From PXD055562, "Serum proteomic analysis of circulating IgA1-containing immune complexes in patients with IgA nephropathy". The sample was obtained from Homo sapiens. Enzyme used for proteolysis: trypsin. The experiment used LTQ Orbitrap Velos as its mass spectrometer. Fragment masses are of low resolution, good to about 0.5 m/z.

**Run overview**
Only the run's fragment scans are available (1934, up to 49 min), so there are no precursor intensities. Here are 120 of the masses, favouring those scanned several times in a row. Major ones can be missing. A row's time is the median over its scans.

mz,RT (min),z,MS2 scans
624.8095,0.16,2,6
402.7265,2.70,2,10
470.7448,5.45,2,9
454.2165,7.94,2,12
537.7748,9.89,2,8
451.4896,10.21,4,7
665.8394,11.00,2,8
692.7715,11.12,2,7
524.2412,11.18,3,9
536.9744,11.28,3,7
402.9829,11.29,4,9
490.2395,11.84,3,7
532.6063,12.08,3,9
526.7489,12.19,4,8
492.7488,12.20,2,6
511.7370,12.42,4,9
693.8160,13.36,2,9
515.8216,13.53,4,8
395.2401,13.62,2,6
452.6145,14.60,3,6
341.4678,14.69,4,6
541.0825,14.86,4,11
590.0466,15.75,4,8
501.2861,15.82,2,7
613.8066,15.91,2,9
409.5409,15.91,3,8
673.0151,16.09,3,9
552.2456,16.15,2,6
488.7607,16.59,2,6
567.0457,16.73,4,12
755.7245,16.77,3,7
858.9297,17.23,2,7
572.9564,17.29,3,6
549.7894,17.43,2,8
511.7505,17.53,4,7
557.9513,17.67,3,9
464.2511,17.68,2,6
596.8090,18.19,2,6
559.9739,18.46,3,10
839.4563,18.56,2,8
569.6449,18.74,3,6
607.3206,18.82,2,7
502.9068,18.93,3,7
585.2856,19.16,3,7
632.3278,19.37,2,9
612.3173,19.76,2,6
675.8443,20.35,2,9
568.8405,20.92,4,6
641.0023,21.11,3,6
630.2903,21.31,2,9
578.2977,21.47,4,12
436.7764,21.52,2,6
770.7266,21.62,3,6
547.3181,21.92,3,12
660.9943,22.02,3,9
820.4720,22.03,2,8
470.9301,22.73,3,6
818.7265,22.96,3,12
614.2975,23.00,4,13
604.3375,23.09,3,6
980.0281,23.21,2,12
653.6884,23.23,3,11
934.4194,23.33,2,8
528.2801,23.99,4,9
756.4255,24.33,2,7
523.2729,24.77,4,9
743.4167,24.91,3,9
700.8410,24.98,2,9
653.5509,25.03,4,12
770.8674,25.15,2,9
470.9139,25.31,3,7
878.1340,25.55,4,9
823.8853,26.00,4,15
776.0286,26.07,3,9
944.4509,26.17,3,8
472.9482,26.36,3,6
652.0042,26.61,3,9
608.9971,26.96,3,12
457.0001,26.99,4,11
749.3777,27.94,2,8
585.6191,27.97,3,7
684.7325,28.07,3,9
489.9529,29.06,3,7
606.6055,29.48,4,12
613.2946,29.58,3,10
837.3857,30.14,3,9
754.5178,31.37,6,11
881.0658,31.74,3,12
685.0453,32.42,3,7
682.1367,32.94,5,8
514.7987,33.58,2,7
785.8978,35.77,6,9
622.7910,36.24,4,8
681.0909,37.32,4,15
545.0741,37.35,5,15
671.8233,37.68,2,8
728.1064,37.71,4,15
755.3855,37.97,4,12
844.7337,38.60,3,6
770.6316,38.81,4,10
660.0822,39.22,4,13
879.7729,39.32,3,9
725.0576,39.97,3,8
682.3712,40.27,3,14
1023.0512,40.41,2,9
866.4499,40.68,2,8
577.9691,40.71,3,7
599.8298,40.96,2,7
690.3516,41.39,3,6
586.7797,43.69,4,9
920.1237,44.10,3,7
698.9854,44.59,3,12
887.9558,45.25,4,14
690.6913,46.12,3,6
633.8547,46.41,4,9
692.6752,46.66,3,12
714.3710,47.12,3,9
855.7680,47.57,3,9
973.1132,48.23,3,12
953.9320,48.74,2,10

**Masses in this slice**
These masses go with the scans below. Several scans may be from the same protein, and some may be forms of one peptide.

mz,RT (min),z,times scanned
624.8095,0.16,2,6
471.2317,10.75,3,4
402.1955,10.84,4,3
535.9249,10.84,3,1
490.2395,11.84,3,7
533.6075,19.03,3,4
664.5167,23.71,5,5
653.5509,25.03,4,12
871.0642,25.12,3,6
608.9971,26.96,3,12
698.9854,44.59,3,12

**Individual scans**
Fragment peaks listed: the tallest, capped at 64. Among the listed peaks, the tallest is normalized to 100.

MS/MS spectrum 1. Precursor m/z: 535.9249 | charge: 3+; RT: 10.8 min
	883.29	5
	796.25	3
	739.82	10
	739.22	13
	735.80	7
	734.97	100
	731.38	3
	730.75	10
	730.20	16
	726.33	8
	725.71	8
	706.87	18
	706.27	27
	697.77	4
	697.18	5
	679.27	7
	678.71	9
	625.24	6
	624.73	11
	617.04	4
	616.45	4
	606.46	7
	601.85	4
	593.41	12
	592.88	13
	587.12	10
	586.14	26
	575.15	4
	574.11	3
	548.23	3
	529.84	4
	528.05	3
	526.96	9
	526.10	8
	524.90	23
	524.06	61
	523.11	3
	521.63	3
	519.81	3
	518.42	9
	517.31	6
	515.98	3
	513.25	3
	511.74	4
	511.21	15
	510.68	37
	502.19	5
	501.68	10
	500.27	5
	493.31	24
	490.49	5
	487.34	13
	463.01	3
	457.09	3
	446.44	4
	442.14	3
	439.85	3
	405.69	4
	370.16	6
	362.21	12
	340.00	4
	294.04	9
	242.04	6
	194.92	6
Best hit: HGYVEHSVRYQCK
Reliability: 99%
From: Haptoglobin (HP, P00738)
Peak assignments: 510.68: y8^2+, 624.73: y10^2+, 706.27: y11^2+, 734.97: y12^2+, 457.09: b4, 586.14: b5, 294.04: b5^2+, 362.21: b6^2+, 405.69: b7^2+, 678.71: b11^2+, 730.20: b12^2+, 487.34: b12^3+, 524.06: b9-18^2+ or y4-17, 587.12: b5 isotope

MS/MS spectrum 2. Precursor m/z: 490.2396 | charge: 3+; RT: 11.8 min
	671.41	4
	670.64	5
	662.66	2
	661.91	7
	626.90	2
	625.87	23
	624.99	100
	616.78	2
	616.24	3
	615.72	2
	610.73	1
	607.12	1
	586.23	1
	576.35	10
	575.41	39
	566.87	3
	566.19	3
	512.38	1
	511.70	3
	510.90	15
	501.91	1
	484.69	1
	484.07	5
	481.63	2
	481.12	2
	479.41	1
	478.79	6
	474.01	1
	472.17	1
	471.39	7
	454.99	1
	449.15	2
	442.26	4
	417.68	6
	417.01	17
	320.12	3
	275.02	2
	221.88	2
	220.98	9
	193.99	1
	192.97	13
Relative to scan 1, this peptide measures about 137.06 Da lighter. Shared peaks include that scan's y8^2+ and y10^2+. Shifted by that mass, divided by the ion's charge: scan 1's b4 to 320.12 (b3 here), b12^2+ to 661.91 (b11^2+ here).
Best hit: GYVEHSVRYQCK
Reliability: 99%
From: Haptoglobin (HP, P00738)
Peak assignments: 442.26: y7^2+, 510.90: y8^2+, 575.41: y9^2+, 624.99: y10^2+, 417.01: y10^3+, 471.39: y11^3+, 220.98: b2, 320.12: b3, 661.91: b11^2+, 192.97: a2

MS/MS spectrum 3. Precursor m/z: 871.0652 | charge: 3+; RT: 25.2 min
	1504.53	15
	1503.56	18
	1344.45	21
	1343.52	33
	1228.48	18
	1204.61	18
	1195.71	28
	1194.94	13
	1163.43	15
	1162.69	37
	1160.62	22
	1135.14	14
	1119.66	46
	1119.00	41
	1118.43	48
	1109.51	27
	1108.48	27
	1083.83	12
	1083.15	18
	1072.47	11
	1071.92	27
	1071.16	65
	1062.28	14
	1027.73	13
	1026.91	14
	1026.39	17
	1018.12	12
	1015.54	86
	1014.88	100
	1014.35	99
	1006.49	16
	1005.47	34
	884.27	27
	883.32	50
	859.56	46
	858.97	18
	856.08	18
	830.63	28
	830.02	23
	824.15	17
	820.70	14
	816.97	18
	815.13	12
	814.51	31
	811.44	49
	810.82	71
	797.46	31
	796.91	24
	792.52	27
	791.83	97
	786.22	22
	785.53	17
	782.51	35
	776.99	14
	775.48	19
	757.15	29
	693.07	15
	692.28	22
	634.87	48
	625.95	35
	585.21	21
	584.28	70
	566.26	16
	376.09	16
Best hit: AVGDKLPECEADDGCPKPPEIAHGY
Reliability: 99%
From: Haptoglobin (HP, P00738)
Peak assignments: 376.09: y3, 786.22: y7, 883.32: y8, 1108.48: y10, 634.87: y12^2+, 785.53: y15^2+, 1014.88: y19^2+, 1071.16: y20^2+, 1135.14: y21^2+, 757.15: y21^3+, 814.51: y23^3+, 584.28: b6, 1228.48: b12, 1343.52: b13, 1503.56: b15, 1026.39: b20^2+, 1083.15: b21^2+, 1118.43: b22^2+, 810.82: b24^3+, 566.26: b6-18, 1109.51: b22-18^2+, 791.83: b23^3+ or b16-18^2+, 585.21: b6 isotope, 884.27: y8 isotope, 1344.45: b13 isotope, 1504.53: b15 isotope

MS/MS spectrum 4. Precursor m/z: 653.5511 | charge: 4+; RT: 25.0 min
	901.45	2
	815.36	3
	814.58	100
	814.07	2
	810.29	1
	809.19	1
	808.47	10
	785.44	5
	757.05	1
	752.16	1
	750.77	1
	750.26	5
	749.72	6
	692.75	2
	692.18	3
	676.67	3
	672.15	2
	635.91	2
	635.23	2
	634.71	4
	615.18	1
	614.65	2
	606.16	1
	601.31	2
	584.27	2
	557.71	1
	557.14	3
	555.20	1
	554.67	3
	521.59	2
The same neutral mass as scan 3, in a different charge state and at about the same time. Recurring here: that scan's b6, y12^2+, y15^2+ and y23^3+.
Best hit: AVGDKLPECEADDGCPKPPEIAHGY
Reliability: 90%
From: Haptoglobin (HP, P00738)
Peak assignments: 634.71: y12^2+, 785.44: y15^2+, 901.45: y17^2+, 814.58: y23^3+, 584.27: b6, 808.47: y23-18^3+

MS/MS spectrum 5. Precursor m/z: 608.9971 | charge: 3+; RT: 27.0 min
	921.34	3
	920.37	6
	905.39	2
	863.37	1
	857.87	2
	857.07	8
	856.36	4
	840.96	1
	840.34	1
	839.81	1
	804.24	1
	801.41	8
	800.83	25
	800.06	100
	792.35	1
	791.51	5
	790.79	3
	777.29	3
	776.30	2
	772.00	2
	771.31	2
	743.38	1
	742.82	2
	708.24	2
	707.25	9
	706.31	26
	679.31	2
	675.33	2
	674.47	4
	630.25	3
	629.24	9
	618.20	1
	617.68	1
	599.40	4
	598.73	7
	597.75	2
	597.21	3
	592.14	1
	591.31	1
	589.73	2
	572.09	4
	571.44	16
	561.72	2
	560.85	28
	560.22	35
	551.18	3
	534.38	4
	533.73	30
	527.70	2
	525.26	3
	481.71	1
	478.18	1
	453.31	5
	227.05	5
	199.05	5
Best hit: ILGGHLDAKGSFPWQAK
Reliability: 99%
From: Haptoglobin (HP, P00738) (or a close relative)
Peak assignments: 629.24: y5, 920.37: y8, 560.22: y10^2+, 674.47: y12^2+, 742.82: y13^2+, 800.06: y15^2+, 533.73: y15^3+, 856.36: y16^2+, 571.44: y16^3+, 227.05: b2, 706.31: b7, 777.29: b8, 453.31: b9^2+, 598.73: b12^2+, 551.18: y10-18^2+, 790.79: y15-18^2+, 199.05: a2, 630.25: y5 isotope, 707.25: b7 isotope, 921.34: y8 isotope

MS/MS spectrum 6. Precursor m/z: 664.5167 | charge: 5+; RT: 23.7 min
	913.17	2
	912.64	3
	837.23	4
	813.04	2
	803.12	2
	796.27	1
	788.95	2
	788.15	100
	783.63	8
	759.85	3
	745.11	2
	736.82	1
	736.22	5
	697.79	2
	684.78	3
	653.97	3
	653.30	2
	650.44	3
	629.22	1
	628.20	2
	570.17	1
Best hit: AVGDKLPECEADDGCPKPPEIAHGYVEHSVR
Reliability: 90%
From: Haptoglobin (HP, P00738)
Peak assignments: 759.85: y21^3+, 837.23: y23^3+

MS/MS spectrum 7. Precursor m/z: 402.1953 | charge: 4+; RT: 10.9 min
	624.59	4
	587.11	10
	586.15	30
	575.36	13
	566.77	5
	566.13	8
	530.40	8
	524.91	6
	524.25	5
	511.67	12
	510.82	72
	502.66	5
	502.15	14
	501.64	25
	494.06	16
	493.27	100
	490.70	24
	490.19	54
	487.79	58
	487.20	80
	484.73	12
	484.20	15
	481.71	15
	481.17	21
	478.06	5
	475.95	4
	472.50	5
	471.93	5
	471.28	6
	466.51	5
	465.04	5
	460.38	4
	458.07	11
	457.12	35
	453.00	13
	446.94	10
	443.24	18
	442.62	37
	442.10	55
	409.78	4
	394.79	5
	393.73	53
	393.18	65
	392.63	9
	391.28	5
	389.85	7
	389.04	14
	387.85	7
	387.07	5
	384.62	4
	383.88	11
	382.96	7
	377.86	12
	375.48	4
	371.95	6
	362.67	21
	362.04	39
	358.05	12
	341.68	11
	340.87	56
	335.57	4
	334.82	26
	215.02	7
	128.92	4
The same neutral mass as scan 1, at another charge and at about the same time. Shared peaks include that scan's b4, b5, b6^2+ and y8^2+.
Best hit: HGYVEHSVRYQCK
Reliability: 99%
From: Haptoglobin (HP, P00738)
Peak assignments: 442.10: y7^2+, 510.82: y8^2+, 340.87: y8^3+, 575.36: y9^2+, 358.05: b3, 457.12: b4, 586.15: b5, 362.04: b6^2+, 458.07: b4 isotope, 587.11: b5 isotope

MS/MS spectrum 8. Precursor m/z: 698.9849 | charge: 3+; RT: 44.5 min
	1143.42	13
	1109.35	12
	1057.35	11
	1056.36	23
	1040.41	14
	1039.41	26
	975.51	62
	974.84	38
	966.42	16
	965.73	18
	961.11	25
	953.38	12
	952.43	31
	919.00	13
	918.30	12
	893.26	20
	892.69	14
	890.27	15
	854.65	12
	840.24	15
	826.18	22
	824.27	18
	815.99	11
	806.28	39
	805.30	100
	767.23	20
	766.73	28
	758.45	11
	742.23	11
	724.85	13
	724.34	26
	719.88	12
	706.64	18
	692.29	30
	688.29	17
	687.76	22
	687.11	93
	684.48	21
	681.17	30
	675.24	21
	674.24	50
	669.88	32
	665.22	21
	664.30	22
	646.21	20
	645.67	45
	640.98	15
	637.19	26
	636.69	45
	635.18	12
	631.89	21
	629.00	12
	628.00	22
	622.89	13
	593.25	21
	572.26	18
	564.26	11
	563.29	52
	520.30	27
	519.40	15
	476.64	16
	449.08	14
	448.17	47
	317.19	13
Best hit: unknown

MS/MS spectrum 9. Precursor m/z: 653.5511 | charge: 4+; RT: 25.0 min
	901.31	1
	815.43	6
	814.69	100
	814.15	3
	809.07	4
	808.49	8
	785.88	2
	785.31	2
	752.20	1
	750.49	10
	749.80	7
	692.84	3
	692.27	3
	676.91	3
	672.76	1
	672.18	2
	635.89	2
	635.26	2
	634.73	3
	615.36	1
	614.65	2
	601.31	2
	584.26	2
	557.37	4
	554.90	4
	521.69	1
Best hit: AVGDKLPECEADDGCPKPPEIAHGY
Reliability: 90%
From: Haptoglobin (HP, P00738)
Peak assignments: 554.90: y10^2+, 634.73: y12^2+, 749.80: y14^2+, 814.69: y23^3+, 557.37: b11^2+, 808.49: y23-18^3+

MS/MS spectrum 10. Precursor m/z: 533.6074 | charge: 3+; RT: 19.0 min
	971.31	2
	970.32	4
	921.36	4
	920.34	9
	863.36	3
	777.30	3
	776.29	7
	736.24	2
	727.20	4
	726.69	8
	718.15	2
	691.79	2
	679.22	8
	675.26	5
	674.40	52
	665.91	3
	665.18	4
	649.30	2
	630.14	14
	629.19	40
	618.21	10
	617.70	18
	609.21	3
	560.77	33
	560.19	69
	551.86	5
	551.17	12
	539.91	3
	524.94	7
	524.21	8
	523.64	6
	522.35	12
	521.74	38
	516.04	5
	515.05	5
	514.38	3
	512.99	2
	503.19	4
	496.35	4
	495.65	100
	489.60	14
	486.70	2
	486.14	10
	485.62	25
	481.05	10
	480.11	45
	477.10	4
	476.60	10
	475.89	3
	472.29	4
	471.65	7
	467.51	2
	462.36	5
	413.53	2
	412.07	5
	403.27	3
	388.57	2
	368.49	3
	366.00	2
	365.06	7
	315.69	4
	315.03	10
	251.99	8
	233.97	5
Compared with scan 5, the neutral mass is about 226.17 Da lighter. Shared peaks include scan 5's y5, y8, y10^2+ and y12^2+. Moved by the same mass, divided by the ion's charge: scan 5's b7 to 480.11 (b5 here), b8 to 551.17 (b6 here), b12^2+ to 485.62 (b10^2+ here), y16^3+ to 495.65 (y13^3+ here).
Best hit: GGHLDAKGSFPWQAK
Reliability: 99%
From: Haptoglobin (HP, P00738) (or a close relative)
Peak assignments: 629.19: y5, 315.03: y5^2+, 776.29: y6, 863.36: y7, 920.34: y8, 560.19: y10^2+, 617.70: y11^2+, 674.40: y12^2+, 495.65: y13^3+, 251.99: b3, 365.06: b4, 480.11: b5, 551.17: b6, 679.22: b7, 736.24: b8, 970.32: b10, 485.62: b10^2+, 726.69: b14^2+, 233.97: b3-18, 476.60: b10-18^2+, 366.00: b4 isotope, 481.05: b5 isotope, 630.14: y5 isotope, 777.30: y6 isotope, 921.36: y8 isotope, 971.31: b10 isotope

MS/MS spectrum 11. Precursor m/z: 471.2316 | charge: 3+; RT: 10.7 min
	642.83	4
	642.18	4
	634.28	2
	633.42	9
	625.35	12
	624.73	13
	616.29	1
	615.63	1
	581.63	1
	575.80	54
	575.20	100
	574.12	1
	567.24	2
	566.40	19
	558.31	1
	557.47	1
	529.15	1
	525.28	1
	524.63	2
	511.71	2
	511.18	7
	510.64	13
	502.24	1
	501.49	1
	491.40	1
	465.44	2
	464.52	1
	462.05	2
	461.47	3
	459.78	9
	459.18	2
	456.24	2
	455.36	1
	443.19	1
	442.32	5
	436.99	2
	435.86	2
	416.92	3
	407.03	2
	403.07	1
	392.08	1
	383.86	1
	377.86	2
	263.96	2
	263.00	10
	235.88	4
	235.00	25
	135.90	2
Relative to scan 2, this peptide measures about 57.02 Da lighter. Shared peaks include scan 2's y7^2+, y8^2+ and y9^2+. Shifted by that mass, divided by the ion's charge: that scan's b3 to 263.00 (b2 here), b11^2+ to 633.42 (b10^2+ here).
Best hit: YVEHSVRYQCK
Reliability: 99%
From: Haptoglobin (HP, P00738)
Peak assignments: 442.32: y7^2+, 510.64: y8^2+, 575.20: y9^2+, 263.00: b2, 633.42: b10^2+, 566.40: y9-18^2+, 235.00: a2

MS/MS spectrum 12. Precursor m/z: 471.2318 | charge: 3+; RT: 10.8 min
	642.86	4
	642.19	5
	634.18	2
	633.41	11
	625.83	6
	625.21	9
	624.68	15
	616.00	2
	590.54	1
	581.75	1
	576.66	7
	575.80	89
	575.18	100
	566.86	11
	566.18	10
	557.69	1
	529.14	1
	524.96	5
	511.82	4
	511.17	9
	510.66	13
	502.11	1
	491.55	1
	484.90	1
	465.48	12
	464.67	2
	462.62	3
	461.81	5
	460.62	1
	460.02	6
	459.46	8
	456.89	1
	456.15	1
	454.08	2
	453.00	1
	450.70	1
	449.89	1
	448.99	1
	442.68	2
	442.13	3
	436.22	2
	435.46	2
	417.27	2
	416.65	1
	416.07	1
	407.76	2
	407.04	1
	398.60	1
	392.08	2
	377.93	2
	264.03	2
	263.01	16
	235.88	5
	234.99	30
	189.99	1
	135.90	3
The same precursor as scan 11 and at about the same time. Shared peaks include that scan's b2, b10^2+, y7^2+, y8^2+ and y9^2+.
Best hit: YVEHSVRYQCK
Reliability: 99%
From: Haptoglobin (HP, P00738)
Peak assignments: 442.13: y7^2+, 510.66: y8^2+, 575.18: y9^2+, 625.21: y10^2+, 263.01: b2, 392.08: b3, 633.41: b10^2+, 566.18: y9-18^2+, 234.99: a2, 465.48: parent-18^3+

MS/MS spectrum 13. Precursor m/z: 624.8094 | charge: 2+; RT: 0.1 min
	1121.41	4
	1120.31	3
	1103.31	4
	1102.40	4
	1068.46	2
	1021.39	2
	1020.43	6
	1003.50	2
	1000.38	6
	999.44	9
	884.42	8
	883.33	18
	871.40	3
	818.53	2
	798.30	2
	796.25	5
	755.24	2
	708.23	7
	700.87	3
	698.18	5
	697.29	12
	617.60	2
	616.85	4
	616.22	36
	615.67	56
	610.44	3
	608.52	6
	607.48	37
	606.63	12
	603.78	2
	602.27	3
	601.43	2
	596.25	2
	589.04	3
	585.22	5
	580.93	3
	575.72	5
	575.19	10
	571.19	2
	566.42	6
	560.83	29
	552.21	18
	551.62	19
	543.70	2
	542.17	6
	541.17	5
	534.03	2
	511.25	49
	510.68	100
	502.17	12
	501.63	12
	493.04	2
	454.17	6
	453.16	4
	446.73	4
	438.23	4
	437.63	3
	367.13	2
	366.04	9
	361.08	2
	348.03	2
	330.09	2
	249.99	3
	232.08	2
Against scan 11, this peptide measures about 163.07 Da lighter. Shared peaks include scan 11's y8^2+ and y9^2+. Shifted by that mass, divided by the ion's charge: scan 11's b10^2+ to 551.62 (b9^2+ here).
Best hit: VEHSVRYQCK
Reliability: 99%
From: Haptoglobin (HP, P00738)
Peak assignments: 249.99: y2, 541.17: y4, 697.29: y5, 796.25: y6, 883.33: y7, 1020.43: y8, 510.68: y8^2+, 575.19: y9^2+, 366.04: b3, 453.16: b4, 552.21: b5, 708.23: b6, 871.40: b7, 999.44: b8, 1102.40: b9, 551.62: b9^2+, 232.08: y2-18, 361.08: y3-17, 501.63: y8-18^2+, 348.03: b3-18, 615.67: parent-18^2+, 367.13: b3 isotope, 698.18: y5 isotope, 884.42: y7 isotope, 1000.38: b8 isotope, 1021.39: y8 isotope

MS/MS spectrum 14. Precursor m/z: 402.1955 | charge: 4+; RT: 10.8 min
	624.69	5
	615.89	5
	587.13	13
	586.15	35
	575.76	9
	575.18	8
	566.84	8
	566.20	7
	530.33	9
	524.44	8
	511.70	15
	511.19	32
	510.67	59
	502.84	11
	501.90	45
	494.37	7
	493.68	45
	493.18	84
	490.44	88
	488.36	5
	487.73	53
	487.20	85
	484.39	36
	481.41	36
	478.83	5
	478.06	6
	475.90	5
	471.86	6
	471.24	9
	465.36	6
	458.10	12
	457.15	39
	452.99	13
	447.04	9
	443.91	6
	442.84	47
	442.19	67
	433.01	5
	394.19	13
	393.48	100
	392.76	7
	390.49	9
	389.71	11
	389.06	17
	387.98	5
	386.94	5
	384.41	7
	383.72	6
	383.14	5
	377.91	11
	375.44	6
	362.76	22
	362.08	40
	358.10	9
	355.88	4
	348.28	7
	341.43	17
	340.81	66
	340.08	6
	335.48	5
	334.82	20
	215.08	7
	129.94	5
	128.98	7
Same neutral mass as scan 1, at another charge and at about the same time. The peaks in common include that scan's b4, b5, b6^2+ and y8^2+.
Best hit: HGYVEHSVRYQCK
Reliability: 99%
From: Haptoglobin (HP, P00738)
Peak assignments: 442.19: y7^2+, 510.67: y8^2+, 575.76: y9^2+, 490.44: y12^3+, 358.10: b3, 457.15: b4, 586.15: b5, 362.08: b6^2+, 452.99: b11^3+, 458.10: b4 isotope, 587.13: b5 isotope

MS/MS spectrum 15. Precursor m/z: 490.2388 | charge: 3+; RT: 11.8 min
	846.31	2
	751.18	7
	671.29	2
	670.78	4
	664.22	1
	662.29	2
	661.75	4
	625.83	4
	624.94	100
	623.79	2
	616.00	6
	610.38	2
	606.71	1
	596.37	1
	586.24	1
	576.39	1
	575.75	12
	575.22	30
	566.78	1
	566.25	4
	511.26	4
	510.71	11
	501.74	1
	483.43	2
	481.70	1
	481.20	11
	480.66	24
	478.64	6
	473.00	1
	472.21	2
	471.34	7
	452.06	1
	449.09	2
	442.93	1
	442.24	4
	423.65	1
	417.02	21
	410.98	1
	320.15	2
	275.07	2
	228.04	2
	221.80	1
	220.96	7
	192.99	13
The same precursor as scan 2 and at about the same time. The peaks in common include that scan's b3, b11^2+, y7^2+, y8^2+, y9^2+, y10^2+, y10^3+ and y11^3+.
Best hit: GYVEHSVRYQCK
Reliability: 99%
From: Haptoglobin (HP, P00738)
Peak assignments: 442.24: y7^2+, 510.71: y8^2+, 575.22: y9^2+, 624.94: y10^2+, 417.02: y10^3+, 471.34: y11^3+, 220.96: b2, 320.15: b3, 661.75: b11^2+, 566.25: y9-18^2+, 616.00: y10-18^2+, 192.99: a2

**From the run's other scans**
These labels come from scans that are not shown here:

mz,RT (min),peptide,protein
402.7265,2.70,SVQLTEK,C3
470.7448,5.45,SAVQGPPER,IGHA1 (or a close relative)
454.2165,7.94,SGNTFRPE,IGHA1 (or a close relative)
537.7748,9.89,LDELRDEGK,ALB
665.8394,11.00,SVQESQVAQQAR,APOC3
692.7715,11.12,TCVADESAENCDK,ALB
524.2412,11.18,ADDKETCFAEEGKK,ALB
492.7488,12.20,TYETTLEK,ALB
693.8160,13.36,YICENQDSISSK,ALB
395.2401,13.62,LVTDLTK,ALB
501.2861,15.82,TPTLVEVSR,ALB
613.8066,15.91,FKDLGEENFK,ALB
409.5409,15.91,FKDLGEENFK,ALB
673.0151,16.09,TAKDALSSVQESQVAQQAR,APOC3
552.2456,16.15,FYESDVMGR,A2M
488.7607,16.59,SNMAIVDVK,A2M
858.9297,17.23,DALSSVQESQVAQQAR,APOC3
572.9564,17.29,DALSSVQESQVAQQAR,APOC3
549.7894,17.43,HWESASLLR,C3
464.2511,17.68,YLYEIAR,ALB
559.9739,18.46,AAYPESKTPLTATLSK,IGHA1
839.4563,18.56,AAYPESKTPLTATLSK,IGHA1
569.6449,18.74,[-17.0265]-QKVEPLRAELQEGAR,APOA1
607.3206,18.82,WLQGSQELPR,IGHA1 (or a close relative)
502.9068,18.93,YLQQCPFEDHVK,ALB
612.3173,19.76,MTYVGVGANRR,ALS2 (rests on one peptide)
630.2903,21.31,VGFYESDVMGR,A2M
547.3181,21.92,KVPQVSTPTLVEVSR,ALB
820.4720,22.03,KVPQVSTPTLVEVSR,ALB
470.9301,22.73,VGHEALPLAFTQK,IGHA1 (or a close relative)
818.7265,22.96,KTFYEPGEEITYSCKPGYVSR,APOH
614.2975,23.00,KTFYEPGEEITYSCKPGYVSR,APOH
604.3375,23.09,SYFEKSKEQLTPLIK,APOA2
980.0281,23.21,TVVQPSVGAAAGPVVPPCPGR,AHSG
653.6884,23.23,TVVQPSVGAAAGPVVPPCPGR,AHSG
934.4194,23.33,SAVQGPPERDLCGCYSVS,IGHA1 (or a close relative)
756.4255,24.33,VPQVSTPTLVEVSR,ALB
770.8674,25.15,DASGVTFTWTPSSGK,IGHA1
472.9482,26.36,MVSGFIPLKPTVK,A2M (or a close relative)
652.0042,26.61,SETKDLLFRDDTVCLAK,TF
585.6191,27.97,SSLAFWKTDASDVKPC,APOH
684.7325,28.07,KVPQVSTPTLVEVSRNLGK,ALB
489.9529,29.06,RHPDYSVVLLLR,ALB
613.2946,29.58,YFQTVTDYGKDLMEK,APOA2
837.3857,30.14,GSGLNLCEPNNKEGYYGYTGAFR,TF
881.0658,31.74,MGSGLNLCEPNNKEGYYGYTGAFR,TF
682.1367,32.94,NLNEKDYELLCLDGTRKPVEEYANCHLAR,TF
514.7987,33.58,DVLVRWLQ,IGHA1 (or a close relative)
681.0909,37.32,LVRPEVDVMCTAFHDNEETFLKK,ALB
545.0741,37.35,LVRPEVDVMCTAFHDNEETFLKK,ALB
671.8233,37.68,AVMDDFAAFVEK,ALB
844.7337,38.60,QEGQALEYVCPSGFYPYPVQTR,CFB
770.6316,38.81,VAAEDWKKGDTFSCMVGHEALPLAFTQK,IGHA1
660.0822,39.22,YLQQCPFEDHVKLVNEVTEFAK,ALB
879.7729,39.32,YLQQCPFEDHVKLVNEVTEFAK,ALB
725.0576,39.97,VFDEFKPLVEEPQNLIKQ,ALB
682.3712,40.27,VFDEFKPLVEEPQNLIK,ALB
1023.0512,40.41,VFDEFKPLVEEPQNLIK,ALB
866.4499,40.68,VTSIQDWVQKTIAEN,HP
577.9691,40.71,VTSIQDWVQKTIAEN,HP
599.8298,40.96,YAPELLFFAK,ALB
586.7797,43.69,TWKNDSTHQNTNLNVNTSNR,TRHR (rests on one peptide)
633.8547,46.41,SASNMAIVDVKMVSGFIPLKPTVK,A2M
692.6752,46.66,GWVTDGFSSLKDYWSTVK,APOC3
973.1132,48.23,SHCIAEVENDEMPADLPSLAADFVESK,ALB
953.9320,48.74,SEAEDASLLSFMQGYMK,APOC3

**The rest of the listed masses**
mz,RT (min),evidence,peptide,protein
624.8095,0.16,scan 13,VEHSVRYQCK,HP
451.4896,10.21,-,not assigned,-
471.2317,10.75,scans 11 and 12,YVEHSVRYQCK,HP
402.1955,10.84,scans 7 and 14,HGYVEHSVRYQCK,HP
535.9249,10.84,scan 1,HGYVEHSVRYQCK,HP
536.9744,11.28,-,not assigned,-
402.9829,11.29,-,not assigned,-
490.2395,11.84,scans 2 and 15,GYVEHSVRYQCK,HP
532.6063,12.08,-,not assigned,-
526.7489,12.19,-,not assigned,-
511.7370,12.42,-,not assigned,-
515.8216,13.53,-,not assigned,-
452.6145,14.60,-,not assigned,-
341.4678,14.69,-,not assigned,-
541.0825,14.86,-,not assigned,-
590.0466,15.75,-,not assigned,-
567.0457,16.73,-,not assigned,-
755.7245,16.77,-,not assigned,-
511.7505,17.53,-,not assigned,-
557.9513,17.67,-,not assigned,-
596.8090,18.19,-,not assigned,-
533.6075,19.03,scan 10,GGHLDAKGSFPWQAK,HP (or a close relative)
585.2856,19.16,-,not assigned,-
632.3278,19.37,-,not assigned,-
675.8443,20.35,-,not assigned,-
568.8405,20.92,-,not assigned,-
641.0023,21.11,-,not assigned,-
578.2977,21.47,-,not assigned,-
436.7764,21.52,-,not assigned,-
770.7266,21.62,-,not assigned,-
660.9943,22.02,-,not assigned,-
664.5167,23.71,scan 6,AVGDKLPECEADDGCPKPPEIAHGYVEHSVR,HP
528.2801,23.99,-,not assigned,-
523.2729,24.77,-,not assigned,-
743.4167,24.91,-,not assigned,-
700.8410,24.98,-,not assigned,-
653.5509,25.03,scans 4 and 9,AVGDKLPECEADDGCPKPPEIAHGY,HP
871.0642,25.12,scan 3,AVGDKLPECEADDGCPKPPEIAHGY,HP
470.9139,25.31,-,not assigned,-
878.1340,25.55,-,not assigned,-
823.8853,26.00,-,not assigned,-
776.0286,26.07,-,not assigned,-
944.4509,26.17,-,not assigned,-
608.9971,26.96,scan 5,ILGGHLDAKGSFPWQAK,HP (or a close relative)
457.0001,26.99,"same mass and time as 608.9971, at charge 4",ILGGHLDAKGSFPWQAK,HP (or a close relative)
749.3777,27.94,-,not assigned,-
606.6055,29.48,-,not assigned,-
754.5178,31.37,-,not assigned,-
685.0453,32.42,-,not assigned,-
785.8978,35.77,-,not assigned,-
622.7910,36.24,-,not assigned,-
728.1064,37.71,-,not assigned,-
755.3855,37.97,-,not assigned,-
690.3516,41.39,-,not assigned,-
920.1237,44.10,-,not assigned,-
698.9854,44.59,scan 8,not assigned,-
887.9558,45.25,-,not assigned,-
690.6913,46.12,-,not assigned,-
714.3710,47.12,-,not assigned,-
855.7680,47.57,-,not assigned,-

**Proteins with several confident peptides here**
- Scans 1, 2, 3, 4, 5, 6, 7, 9, 10, 11, 12, 13, 14 and 15: 8 peptides of Haptoglobin (HP, P00738). These scans cover residues 41-53, 78-108 and 162-178 of its 406 residues. 2 of the peptides could also come from a close relative.